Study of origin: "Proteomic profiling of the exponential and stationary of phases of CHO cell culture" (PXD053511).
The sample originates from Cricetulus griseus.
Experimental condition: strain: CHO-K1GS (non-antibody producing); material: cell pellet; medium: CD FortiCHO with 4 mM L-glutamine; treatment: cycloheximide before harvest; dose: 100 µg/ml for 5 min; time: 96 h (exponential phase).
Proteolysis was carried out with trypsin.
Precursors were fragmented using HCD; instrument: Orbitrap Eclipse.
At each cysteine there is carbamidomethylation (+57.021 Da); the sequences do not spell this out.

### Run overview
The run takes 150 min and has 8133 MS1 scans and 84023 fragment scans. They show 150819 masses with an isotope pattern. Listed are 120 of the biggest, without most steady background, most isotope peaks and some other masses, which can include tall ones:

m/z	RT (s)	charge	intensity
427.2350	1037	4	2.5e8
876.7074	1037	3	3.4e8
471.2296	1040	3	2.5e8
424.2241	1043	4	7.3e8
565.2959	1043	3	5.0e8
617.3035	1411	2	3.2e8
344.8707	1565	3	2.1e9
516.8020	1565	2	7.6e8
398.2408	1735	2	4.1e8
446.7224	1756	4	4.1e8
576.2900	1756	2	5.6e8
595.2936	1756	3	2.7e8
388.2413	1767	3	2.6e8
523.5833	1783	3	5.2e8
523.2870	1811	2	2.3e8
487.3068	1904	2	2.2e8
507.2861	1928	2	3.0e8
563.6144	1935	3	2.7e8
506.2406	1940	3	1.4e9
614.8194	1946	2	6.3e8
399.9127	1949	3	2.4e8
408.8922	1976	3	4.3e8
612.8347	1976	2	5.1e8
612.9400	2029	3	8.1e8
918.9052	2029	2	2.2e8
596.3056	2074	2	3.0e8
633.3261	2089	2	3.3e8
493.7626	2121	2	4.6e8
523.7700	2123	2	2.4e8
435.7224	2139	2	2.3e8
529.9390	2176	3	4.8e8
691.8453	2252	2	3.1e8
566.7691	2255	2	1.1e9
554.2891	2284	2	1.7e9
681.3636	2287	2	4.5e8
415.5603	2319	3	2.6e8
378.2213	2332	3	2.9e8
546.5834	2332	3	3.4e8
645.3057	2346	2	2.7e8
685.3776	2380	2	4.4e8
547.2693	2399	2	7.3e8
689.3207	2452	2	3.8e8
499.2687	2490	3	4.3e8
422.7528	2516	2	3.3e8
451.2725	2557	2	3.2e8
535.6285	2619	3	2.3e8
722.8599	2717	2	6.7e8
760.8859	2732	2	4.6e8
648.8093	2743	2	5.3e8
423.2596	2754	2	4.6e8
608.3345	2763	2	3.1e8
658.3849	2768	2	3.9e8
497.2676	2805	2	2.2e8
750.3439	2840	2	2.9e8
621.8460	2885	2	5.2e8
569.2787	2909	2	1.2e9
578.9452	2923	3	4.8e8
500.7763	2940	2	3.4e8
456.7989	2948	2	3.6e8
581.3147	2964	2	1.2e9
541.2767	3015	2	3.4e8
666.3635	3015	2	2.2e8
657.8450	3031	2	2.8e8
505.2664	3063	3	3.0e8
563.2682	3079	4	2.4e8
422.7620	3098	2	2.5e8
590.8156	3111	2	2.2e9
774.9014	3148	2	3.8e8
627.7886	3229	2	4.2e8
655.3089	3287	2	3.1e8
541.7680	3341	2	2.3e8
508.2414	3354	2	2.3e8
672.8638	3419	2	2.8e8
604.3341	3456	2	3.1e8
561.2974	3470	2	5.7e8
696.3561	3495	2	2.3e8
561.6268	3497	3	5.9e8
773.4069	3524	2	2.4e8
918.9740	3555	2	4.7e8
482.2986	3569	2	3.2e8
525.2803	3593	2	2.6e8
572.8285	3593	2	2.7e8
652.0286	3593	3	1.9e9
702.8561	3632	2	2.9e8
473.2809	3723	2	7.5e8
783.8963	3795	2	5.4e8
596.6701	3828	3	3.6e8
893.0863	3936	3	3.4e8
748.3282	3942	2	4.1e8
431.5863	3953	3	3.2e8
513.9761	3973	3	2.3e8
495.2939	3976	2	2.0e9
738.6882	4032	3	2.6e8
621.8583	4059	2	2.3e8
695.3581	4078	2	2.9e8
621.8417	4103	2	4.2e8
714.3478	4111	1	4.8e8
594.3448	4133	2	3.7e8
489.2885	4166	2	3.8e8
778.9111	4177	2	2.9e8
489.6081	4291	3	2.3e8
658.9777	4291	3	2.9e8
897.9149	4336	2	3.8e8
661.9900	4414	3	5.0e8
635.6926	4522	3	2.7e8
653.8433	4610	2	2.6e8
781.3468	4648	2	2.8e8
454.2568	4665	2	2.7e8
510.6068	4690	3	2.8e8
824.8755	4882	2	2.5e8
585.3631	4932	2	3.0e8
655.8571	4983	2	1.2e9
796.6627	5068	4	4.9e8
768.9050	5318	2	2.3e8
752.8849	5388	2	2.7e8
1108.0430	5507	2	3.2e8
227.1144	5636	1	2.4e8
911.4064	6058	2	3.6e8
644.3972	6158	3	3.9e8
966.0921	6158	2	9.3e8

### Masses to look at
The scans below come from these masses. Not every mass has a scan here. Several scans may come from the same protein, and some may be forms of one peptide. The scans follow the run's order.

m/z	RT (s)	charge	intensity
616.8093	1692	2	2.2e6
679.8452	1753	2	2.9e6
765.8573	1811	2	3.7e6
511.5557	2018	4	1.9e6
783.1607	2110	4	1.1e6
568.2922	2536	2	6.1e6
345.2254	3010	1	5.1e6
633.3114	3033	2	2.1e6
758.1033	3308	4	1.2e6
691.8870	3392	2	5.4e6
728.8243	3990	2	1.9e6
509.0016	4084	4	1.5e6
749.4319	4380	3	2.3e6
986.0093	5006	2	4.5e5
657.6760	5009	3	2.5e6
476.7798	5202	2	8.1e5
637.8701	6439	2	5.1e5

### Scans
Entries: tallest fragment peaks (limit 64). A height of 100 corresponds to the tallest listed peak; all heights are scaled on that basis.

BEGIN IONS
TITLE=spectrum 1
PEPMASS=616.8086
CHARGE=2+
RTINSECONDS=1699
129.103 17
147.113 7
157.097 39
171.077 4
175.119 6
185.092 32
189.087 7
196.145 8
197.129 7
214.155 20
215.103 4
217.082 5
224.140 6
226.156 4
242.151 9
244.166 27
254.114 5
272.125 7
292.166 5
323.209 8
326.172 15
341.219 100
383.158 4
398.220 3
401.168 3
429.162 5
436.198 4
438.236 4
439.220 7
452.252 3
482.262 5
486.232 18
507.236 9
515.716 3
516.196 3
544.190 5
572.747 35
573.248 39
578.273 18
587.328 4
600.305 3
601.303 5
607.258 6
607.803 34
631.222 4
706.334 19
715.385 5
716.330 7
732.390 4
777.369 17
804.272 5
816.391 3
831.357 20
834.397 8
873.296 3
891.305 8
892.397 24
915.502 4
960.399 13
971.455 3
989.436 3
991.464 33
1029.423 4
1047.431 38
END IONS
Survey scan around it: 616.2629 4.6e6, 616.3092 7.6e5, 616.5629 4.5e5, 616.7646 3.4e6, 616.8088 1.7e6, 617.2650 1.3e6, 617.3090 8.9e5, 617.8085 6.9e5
Assignments: y1 +R at 175.119; y3 +CT at 436.198; y4 +A at 507.236; y5 +A at 578.273; y6 +Q at 706.334; y7 +A at 777.369; y8 +D at 892.397; y9 +V at 991.464; b2 +QI at 242.151; b3 +V at 341.219; b2-18 at 224.140; b3-18 at 323.209; b4-18 at 438.236; b4-17 at 439.220; a2 at 214.155; precursor-18^2+ at 607.803; internal VD at 215.103
ID: QIVDAQAACTR - 99%
Probable co-eluting peptide: SPSEDDMEPPK, charge 2, m/z 616.26; its peaks: y1 at 147.113; b2 at 185.092; y2 at 244.166; b3 at 272.125; b4 at 401.168; b5 at 516.196; y5 at 601.303; b6 at 631.222; y6 at 716.330; y7 at 831.357; b8 at 891.305; y8 at 960.399; y9 at 1047.431

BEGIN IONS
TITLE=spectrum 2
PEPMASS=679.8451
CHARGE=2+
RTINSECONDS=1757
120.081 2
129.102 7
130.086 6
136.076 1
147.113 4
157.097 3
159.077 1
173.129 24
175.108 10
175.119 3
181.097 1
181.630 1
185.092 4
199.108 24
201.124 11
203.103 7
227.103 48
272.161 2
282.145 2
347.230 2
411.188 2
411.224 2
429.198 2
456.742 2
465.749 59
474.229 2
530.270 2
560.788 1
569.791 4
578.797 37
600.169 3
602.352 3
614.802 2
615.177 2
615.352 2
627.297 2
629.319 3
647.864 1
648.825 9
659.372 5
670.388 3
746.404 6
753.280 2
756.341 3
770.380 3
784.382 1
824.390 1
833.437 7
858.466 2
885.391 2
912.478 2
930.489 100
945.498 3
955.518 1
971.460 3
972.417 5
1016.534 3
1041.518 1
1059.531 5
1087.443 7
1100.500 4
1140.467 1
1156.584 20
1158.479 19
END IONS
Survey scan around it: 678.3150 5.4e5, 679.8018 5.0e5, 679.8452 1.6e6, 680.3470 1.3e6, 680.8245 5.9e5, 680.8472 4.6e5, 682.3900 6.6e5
Assignments: y1 +K at 147.113; y3 +SL at 347.230; y6 +PSA at 602.352; y7 +G at 659.372; y8 +S at 746.404; y9 +S at 833.437; y10 +P at 930.489; y10^2+ at 465.749; y11 +E at 1059.531; y11^2+ at 530.270; y12 +P at 1156.584; y12^2+ at 578.797; y13^2+ +T at 629.319; b2 +TT at 203.103; b4 +PE at 429.198; y1-18 at 129.102; y1-17 at 130.086; y10-18 at 912.478; y10-18^2+ at 456.742; y11-18 at 1041.518; y12-18^2+ at 569.791; b2-18 at 185.092; b3-18 at 282.145; b4-18 at 411.188; a2 at 175.108; a3 at 272.161; internal SA at 159.077; internal SL-28 at 173.129; internal TP-18 at 181.097; internal TP at 199.108; internal SL at 201.124; internal PE at 227.103
ID: TTPEPSSGPSASLK - 99%

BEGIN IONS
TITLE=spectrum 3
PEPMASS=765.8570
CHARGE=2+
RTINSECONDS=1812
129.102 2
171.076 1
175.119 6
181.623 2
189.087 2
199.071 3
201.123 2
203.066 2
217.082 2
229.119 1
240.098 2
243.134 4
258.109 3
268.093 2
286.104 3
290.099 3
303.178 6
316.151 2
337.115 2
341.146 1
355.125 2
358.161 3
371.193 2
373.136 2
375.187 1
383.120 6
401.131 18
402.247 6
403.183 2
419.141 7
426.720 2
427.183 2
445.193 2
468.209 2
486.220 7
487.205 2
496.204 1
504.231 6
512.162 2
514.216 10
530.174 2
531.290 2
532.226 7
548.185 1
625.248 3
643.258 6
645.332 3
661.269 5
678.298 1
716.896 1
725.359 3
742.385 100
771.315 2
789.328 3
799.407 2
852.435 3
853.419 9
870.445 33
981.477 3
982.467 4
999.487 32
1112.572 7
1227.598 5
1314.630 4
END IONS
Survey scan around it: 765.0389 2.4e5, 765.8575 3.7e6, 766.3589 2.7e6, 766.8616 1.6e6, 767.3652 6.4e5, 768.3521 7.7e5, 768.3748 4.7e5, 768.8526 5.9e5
Assignments: y1 +R at 175.119; y2 +Q at 303.178; y3 +V at 402.247; y4 +E at 531.290; y5 +N at 645.332; y6 +P at 742.385; y7 +Q at 870.445; y8 +E at 999.487; y9 +L at 1112.572; y10 +D at 1227.598; y11 +S at 1314.630; b2 +ES at 217.082; b4 +SD at 419.141; b5 +L at 532.226; b6 +E at 661.269; b7 +Q at 789.328; y6-17 at 725.359; y7-18 at 852.435; y7-17 at 853.419; y7-18^2+ at 426.720; y8-18 at 981.477; y8-17 at 982.467; b2-18 at 199.071; b3-18 at 286.104; b4-18 at 401.131; b5-18 at 514.216; b6-18 at 643.258; b7-18 at 771.315; a2 at 189.087; a5 at 504.231; internal DL-28 at 201.123; internal SD at 203.066; internal DL at 229.119; internal EQ-18 at 240.098; internal LE at 243.134; internal EQ at 258.109; internal SSD at 290.099; internal SDL at 316.151; internal PNE at 341.146; internal DLE at 358.161; internal LEQ at 371.193; internal SSDL at 403.183; internal SDLE at 445.193; internal DLEQ at 486.220
ID: ESSDLEQPNEVQR - 99%

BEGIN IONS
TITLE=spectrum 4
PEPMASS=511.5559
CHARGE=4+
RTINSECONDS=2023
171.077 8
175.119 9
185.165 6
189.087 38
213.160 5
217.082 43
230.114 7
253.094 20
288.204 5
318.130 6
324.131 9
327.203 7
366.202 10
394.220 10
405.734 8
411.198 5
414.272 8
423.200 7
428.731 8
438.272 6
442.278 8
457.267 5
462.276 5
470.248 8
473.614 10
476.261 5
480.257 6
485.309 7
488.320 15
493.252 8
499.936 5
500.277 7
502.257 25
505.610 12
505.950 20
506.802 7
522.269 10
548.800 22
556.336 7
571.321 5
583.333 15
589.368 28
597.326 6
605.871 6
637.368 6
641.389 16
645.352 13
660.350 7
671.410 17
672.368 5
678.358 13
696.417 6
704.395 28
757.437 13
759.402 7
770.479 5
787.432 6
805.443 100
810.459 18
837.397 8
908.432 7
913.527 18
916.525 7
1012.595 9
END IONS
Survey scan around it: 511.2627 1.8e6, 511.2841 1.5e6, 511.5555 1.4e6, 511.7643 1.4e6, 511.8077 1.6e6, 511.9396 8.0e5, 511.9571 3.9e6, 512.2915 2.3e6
Assignments: y4 at 414.272; y5 +A at 485.309; y7 +SV at 671.410; y8 +V at 770.479; b2 +TQ at 230.114; b12^2+ at 637.368; y7-18^2+ at 327.203
ID: TQKPPQKPAPTVVSVAPAVK - 90%
Probable co-eluting peptide: SETDTSLIR, charge 2, m/z 511.26; its peaks: y1 at 175.119; b2 at 217.082; y2 at 288.204; b3 at 318.130; y4 at 488.320; y5 at 589.368; y6 at 704.395; y7 at 805.443

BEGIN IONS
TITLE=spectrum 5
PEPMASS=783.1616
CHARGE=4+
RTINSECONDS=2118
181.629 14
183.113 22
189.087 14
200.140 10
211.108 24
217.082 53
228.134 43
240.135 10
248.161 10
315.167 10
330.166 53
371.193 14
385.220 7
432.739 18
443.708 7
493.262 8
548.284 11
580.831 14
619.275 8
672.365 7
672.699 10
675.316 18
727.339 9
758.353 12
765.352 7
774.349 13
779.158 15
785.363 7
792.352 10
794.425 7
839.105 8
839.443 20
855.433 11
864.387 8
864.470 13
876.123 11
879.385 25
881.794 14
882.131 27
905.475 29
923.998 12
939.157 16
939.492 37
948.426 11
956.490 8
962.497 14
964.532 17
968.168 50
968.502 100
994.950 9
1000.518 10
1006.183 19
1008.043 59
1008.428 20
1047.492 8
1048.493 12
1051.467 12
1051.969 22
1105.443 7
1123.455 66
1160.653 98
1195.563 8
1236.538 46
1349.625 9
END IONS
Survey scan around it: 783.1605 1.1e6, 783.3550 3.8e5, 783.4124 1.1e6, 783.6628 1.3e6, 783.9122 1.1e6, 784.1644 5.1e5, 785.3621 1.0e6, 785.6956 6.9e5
Assignments: y5 at 493.262; y8 +TSL at 794.425; y10 +GL at 964.532; y12 +PV at 1160.653; y12^2+ at 580.831; y19^2+ at 923.998; y21^2+ +PA at 1008.043; y21^3+ at 672.365; y26^3+ at 839.105; y27^3+ +Q at 881.794; y28^3+ +A at 905.475; y29^3+ +T at 939.157; y30^3+ +S at 968.168; y31^3+ +N at 1006.183; b2 +LN at 228.134; b3 +S at 315.167; b2-17 at 211.108; b12-17 at 1195.563; a2 at 200.140; internal PAA at 240.135; y21^3+ isotope at 672.699; y26^3+ isotope at 839.443; y27^3+ isotope at 882.131; y29^3+ isotope at 939.492; y30^3+ isotope at 968.502
ID: LNSTAQNNSGKPAASSANQKPVGLTSLATSSK - 90%

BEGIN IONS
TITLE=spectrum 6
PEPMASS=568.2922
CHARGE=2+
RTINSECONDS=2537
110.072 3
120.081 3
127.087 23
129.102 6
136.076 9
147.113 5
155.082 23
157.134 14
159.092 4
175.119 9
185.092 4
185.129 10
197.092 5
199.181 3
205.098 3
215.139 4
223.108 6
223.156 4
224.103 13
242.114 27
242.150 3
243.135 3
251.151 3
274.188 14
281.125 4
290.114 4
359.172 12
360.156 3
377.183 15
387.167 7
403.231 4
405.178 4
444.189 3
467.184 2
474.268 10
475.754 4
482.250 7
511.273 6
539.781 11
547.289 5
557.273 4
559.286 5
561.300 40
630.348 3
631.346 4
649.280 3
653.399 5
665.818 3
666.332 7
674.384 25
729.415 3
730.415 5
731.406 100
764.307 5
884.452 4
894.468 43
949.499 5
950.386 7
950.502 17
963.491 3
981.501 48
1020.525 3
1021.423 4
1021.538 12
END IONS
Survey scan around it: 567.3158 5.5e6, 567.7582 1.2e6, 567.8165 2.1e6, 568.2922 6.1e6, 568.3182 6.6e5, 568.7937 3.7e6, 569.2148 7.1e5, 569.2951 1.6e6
Assignments: y1 +R at 175.119; y2 +V at 274.188; y3 +E at 403.231; y4 +A at 474.268; y5 +S at 561.300; y6 +L at 674.384; y7 +G at 731.406; y8 +Y at 894.468; y9 +S at 981.501; y10^2+ +P at 539.781; b2 +GP at 155.082; b3 +S at 242.114; b4 +Y at 405.178; y9-18 at 963.491; y9-18^2+ at 482.250; b3-18 at 224.103; b4-18 at 387.167; b5-18 at 444.189; b6-18 at 557.273; a2 at 127.087; a4 at 377.183; precursor-18^2+ at 559.286; internal PS at 185.092; Y immonium at 136.076
ID: GPSYGLSAEVR - 99%
Probable co-eluting peptide: IAWDDEETR, charge 2, m/z 567.76; its peaks: b2 at 185.129; y5 at 649.280; y6 at 764.307; y7 at 950.386; y8 at 1021.423

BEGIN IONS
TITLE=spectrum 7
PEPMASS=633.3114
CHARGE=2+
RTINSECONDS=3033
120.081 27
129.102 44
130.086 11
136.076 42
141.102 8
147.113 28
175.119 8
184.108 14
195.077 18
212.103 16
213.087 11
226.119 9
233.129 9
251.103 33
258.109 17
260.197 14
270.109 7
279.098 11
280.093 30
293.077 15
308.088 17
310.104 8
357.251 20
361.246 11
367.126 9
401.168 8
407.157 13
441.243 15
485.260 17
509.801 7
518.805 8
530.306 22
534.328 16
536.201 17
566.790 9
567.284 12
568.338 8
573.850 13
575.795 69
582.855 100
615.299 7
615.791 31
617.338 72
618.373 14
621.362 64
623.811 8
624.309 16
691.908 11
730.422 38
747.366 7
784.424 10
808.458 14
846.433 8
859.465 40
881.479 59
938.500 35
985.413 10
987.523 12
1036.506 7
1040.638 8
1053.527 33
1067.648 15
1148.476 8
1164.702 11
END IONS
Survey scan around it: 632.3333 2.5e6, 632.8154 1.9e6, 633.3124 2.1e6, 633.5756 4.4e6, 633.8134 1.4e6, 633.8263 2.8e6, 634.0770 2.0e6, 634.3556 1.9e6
Assignments: y1 +R at 175.119; y5 at 530.306; y6 +S at 617.338; y7 +I at 730.422; y8 +E at 859.465; y9 +Q at 987.523; y10^2+ +Y at 575.795; b2 +DY at 279.098; b3 +Q at 407.157; b4 +E at 536.201; y9-18^2+ at 485.260; y10-18^2+ at 566.790; y10-17^2+ at 567.284; a2 at 251.103; precursor-18^2+ at 624.309; Y immonium at 136.076
ID: DYQEISGQLGR - 99%
Probable co-eluting peptide: IKDEPDDDGYFAPPKEDIKPLK, charge 4, m/z 633.33; its peaks: y1 at 147.113; y2 at 260.197; y3 at 357.251; b9 at 985.413; y9 at 1067.648; b10 at 1148.476; y10 at 1164.702

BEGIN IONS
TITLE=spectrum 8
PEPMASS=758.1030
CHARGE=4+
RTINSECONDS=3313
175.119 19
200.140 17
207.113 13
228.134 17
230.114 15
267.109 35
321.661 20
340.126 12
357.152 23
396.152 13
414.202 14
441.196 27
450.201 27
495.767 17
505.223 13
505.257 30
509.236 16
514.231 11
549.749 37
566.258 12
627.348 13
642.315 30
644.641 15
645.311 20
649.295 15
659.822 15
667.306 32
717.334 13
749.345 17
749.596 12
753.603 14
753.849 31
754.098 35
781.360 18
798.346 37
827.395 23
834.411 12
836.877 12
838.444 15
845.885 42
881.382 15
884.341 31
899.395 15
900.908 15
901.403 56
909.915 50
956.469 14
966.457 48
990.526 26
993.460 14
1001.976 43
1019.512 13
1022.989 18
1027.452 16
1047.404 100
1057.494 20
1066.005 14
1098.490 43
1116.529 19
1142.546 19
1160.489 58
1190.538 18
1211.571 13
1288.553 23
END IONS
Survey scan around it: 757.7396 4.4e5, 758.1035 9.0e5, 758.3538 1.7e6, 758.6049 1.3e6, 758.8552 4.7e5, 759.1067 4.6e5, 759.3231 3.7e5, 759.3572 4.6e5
Assignments: y1 +R at 175.119; y4 +AQM at 505.257; y5 +H at 642.315; y5^2+ at 321.661; y7 +NA at 827.395; y7^2+ at 414.202; y10 +TFD at 1190.538; y11^2+ +K at 659.822; y12^2+ +D at 717.334; y13^2+ +Q at 781.360; y14^2+ +E at 845.885; y15^2+ +Q at 909.915; y16^2+ +L at 966.457; y16^3+ at 644.641; y17^2+ +A at 1001.976; y18^2+ +Q at 1066.005; y19^2+ +T at 1116.529; b2 +HE at 267.109; b3 +E at 396.152; b4 +L at 509.236; b5 +G at 566.258; b6 +T at 667.306; b7 +M at 798.346; b8 +T at 899.395; b8^2+ at 450.201; b9 +Q at 1027.452; b9^2+ at 514.231; b10 +A at 1098.490; b10^2+ at 549.749; b11 +L at 1211.571; y14-18^2+ at 836.877; y15-18^2+ at 900.908; y15-17^2+ at 901.403; y17-17^2+ at 993.460; y18-17^2+ at 1057.494; b6-18 at 649.295; b8-18 at 881.382; b8-18^2+ at 441.196; b9-18^2+ at 505.223; precursor-18^4+ at 753.603; precursor-17^4+ at 753.849; internal TQ at 230.114; precursor-17^4+ isotope at 754.098
ID: HEELGTMTQALQEQDKTFDNAHAQMR - 99%

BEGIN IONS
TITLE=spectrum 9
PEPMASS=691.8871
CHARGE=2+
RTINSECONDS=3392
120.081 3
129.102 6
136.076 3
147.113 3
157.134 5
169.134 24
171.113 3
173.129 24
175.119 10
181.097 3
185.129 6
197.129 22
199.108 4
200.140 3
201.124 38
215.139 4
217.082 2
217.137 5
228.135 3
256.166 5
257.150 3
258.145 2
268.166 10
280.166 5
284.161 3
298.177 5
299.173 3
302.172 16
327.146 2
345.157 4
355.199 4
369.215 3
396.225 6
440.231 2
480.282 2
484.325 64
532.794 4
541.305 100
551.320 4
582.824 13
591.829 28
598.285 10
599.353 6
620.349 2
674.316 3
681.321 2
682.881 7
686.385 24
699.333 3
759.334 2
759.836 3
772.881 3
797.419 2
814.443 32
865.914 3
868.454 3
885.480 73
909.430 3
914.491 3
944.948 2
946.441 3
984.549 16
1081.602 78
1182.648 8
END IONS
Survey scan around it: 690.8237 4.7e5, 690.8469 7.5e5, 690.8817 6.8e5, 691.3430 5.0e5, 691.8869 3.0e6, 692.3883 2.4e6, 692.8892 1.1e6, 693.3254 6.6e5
Assignments: y1 +K at 147.113; y10 at 1081.602; y10^2+ at 541.305; b3 +TSL at 302.172; b10^2+ at 532.794; y1-18 at 129.102; y2-18 at 200.140; y2-17 at 201.124; b3-18 at 284.161; b4-18 at 355.199; precursor-18^2+ at 682.881; internal LA-28 at 157.134; internal LA at 185.129; internal LAA at 256.166
ID: TSLAALEQIHTAK - 35%

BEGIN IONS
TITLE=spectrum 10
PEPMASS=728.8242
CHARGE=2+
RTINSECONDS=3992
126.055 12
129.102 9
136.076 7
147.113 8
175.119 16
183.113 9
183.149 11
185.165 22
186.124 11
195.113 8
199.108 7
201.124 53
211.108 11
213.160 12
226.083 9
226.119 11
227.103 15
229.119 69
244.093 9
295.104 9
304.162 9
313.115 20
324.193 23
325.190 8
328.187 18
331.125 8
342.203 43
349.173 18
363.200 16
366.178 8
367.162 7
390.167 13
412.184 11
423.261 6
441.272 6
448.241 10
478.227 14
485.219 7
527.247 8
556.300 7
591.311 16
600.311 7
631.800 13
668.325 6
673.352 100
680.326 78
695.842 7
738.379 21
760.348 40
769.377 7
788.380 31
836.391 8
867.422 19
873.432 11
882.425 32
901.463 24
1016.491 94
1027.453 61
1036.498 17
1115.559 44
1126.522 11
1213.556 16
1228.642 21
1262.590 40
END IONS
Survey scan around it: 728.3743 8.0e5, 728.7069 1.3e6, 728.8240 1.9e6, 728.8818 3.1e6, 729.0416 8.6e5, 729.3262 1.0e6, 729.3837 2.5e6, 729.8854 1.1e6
Assignments: y1 +R at 175.119; y3 +ST at 363.200; y4 +D at 478.227; y5 +L at 591.311; y6 +F at 738.379; y7 +E at 867.422; y8 +C at 1027.453; y9 +V at 1126.522; y10 +S at 1213.556; b2 +EN at 244.093; b3 +S at 331.125; b2-18 at 226.083; b3-18 at 313.115; b4-18 at 412.184
ID: ENSVCEFLDSTR - 99%
Probable co-eluting peptide: EVLVDIDPQVSDK, charge 2, m/z 728.88; its peaks: y1 at 147.113; b2 at 229.119; b3 at 342.203; y3 at 349.173; b4 at 441.272; y4 at 448.241; b5 at 556.300; y6 at 673.352; y7 at 788.380; y8 at 901.463; y9 at 1016.491; y10 at 1115.559; y11 at 1228.642

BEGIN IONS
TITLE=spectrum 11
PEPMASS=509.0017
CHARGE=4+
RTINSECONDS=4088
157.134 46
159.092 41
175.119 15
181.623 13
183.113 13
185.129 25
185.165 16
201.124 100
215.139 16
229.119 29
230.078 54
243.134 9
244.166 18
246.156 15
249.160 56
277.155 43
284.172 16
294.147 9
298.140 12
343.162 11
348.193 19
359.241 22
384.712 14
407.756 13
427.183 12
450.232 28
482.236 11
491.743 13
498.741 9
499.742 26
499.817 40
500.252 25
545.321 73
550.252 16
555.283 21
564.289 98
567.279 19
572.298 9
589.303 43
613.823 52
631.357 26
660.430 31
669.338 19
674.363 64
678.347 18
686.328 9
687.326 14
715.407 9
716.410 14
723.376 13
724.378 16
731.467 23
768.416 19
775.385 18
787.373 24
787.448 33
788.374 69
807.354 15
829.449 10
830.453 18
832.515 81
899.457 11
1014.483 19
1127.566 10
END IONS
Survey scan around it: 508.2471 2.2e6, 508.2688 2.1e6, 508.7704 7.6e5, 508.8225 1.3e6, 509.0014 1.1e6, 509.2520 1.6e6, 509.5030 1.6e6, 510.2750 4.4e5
Assignments: y2 +HK at 284.172; y5 +SFL at 631.357; y6 +H at 768.416; y6^2+ at 384.712; y7 +M at 899.457; y7^2+ at 450.232; y8 +D at 1014.483; y9 +L at 1127.566; y9^2+ at 564.289; y10^2+ +V at 613.823; y11^2+ +E at 678.347; b2 +LY at 277.155; b3 +A at 348.193; b5 +SD at 550.252; b7 +QE at 807.354; y8-18^2+ at 498.741; y9-18^2+ at 555.283; y11-18^2+ at 669.338; a2 at 249.160
ID: LYASDQEVLDMHSFLHK - 99%
Probable co-eluting peptide: DNLEWLAR, charge 2, m/z 508.76; its peaks: y1 at 175.119; b2 at 230.078; y2 at 246.156; b3 at 343.162; y3 at 359.241; y4 at 545.321; y5 at 674.363; y6 at 787.448

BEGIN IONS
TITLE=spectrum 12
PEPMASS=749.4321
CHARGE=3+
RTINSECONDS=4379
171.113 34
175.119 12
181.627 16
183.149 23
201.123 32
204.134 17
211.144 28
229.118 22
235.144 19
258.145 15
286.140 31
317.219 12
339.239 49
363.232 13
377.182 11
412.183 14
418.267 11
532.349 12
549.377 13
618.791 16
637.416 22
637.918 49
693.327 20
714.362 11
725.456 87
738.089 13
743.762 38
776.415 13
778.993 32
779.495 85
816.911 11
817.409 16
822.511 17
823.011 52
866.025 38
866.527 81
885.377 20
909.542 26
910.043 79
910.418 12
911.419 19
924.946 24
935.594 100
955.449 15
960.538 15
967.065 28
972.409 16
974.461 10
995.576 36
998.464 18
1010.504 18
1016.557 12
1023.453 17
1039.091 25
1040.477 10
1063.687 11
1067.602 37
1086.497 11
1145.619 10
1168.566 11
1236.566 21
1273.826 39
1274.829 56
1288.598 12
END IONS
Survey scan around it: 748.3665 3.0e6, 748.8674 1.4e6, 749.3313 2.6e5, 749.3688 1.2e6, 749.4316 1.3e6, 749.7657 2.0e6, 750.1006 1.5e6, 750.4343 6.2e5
Assignments: y2 +GK at 204.134; y3 +L at 317.219; y4 +T at 418.267; y7 +PPL at 725.456; y7^2+ at 363.232; y9 +PL at 935.594; y10 +K at 1063.687; y10^2+ at 532.349; y12 +PL at 1273.826; y12^2+ at 637.416; y15^2+ +PSV at 778.993; y16^2+ +S at 822.511; y17^2+ +S at 866.025; y18^2+ +S at 909.542; b2 +LG at 171.113; b3 +S at 258.145; y4-17^2+ at 201.123; b5-17 at 412.183; b11-18 at 955.449; precursor-17^3+ at 743.762; internal PLK at 339.239; internal PLKPL at 549.377; y12 isotope at 1274.829
ID: LGSGNSSSPSVPLKPLPPLTLGK - 99%

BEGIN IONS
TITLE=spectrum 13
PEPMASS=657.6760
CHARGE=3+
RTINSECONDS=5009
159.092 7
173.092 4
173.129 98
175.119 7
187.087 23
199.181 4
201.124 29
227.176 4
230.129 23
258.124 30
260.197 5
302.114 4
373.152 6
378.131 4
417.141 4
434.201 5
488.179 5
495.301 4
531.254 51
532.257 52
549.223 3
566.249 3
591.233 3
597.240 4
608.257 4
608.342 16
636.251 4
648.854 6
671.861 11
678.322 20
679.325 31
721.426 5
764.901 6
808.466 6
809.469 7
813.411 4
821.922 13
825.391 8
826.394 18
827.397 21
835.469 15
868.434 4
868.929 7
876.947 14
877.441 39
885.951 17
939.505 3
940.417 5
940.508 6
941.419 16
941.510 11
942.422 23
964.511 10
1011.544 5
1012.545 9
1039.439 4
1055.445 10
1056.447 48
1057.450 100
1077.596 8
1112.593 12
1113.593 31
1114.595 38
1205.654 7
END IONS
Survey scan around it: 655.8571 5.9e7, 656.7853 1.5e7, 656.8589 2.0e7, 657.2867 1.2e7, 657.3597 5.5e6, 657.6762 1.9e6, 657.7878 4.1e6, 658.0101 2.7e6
Assignments: y2 +IK at 260.197; y5 +SNF at 608.342; y6 +L at 721.426; y7 +N at 835.469; y8 +E at 964.511; y9 +L at 1077.596; y10 +Q at 1205.654; y11^2+ +H at 671.861; y12^2+ +W at 764.901; y13^2+ +N at 821.922; y14^2+ +Q at 885.951; b2 +SL at 201.124; y13-17^2+ at 813.411; y14-18^2+ at 876.947; y14-17^2+ at 877.441; a2 at 173.129; internal QNWH at 566.249; W immonium at 159.092
ID: SLQNWHQLENLSNFIK - 99%
Probable co-eluting peptide: AWDDFFPGSDR, charge 2, m/z 656.79; its peaks: y1 at 175.119; b2 at 258.124; b3 at 373.152; y4 at 434.201; b4 at 488.179; y5 at 531.254; y6 at 678.322; y7 at 825.391; y8 at 940.417; y9 at 1055.445

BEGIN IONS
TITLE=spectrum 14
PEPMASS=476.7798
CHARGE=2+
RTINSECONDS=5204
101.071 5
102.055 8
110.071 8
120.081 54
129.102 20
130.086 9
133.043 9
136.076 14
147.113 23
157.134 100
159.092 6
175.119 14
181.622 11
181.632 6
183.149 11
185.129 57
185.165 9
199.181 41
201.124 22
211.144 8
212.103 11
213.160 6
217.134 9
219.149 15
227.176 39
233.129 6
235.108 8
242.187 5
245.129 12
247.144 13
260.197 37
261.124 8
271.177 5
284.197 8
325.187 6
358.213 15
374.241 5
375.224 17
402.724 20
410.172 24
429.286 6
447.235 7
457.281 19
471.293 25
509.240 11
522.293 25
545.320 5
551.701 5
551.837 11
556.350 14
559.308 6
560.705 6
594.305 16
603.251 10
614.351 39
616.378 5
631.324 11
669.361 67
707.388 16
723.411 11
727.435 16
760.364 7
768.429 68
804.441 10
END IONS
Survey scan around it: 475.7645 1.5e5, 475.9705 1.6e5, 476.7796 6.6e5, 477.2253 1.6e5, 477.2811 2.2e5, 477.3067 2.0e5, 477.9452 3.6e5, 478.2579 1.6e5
Assignments: y1 +K at 147.113; y2 +L at 260.197; y3 +D at 375.224; y4 +F at 522.293; y5 +F at 669.361; y6 +V at 768.429; b2 +AL at 185.129; b3 +V at 284.197; y1-18 at 129.102; y1-17 at 130.086; y2-18 at 242.187; a2 at 157.134; internal LV-28 at 185.165; internal LV at 213.160; internal VF-28 at 219.149; internal VF at 247.144; internal FFD at 410.172; internal VFFD at 509.240; F immonium at 120.081
ID: ALVFFDLK - 99%

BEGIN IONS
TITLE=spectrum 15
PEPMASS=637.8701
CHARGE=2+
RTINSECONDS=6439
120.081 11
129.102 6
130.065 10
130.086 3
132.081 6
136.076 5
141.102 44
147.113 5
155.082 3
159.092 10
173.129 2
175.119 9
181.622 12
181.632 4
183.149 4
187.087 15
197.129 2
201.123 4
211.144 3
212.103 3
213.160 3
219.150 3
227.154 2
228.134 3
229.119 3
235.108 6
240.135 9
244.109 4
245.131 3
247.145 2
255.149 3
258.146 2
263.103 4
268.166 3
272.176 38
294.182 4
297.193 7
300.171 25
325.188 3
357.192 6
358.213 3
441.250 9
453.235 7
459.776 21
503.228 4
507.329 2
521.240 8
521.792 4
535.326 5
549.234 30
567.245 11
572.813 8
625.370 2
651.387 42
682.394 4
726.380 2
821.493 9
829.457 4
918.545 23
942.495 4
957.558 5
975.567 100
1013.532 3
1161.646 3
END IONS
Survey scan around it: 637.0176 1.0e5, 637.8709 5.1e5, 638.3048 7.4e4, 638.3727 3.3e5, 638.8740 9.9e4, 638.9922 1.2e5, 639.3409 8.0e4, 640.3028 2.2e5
Assignments: y1 +K at 147.113; y2 +F at 294.182; y3 +F at 441.250; y5 +PI at 651.387; y7 +GL at 821.493; y8 +P at 918.545; y8^2+ at 459.776; y9 +G at 975.567; y10 +W at 1161.646; b2 +LW at 300.171; b3 +G at 357.192; y1-18 at 129.102; y1-17 at 130.086; y10-17^2+ at 572.813; a2 at 272.176; internal GP at 155.082; internal LP-28 at 183.149; internal LP at 211.144; internal GPG at 212.103; internal WG at 244.109; internal PGL at 268.166; internal GPGL at 325.188; internal PIF at 358.213; internal PGLPIF at 625.370; F immonium at 120.081; W immonium at 159.092
ID: LWGPGLPIFFK - 99%

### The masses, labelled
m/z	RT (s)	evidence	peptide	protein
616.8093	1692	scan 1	QIVDAQAACTR	Protein PML (A0A8C2LMX5)
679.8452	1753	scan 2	TTPEPSSGPSASLK	Ints12
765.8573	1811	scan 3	ESSDLEQPNEVQR	Protein PML (A0A8C2LMX5)
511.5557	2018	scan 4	TQKPPQKPAPTVVSVAPAVK	Ints12
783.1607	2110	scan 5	LNSTAQNNSGKPAASSANQKPVGLTSLATSSK	Ints12
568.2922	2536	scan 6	GPSYGLSAEVR	Cnn2
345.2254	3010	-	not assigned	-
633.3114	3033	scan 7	DYQEISGQLGR	Protein PML (A0A8C2LMX5)
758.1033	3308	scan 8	HEELGTMTQALQEQDKTFDNAHAQMR	Protein PML (A0A8C2LMX5)
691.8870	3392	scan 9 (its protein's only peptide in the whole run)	TSLAALEQIHTAK (only a guess)	GRIP1-associated protein 1 (G3HNC4), if the peptide is right (rests on one peptide)
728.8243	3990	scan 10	ENSVCEFLDSTR	Protein PML (A0A8C2LMX5)
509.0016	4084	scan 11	LYASDQEVLDMHSFLHK	Protein PML (A0A8C2LMX5)
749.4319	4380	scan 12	LGSGNSSSPSVPLKPLPPLTLGK	Ints12
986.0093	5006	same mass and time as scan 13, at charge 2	SLQNWHQLENLSNFIK	Cnn2
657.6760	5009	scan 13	SLQNWHQLENLSNFIK	Cnn2
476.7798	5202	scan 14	ALVFFDLK	Protein PML (A0A8C2LMX5)
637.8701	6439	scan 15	LWGPGLPIFFK	Protein PML (A0A8C2LMX5)

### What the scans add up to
- Scans 1, 3, 7, 8, 10, 11, 14 and 15: 8 peptides of Protein PML (A0A8C2LMX5). These scans cover residues 118-128, 168-179, 233-258, 304-314, 334-350, 408-420, 604-611 and 673-683 of its 883 residues.
- Scans 2, 4, 5 and 12: 4 peptides of Integrator complex subunit 12 (Ints12, A0A9J7F5G4). These scans cover residues 227-246, 314-345, 352-374 and 424-437 of its 466 residues.
- Scans 6 and 13: 2 peptides of Calponin (Cnn2, A0A8C2LX15). These scans cover residues 9-19 and 78-93 of its 306 residues.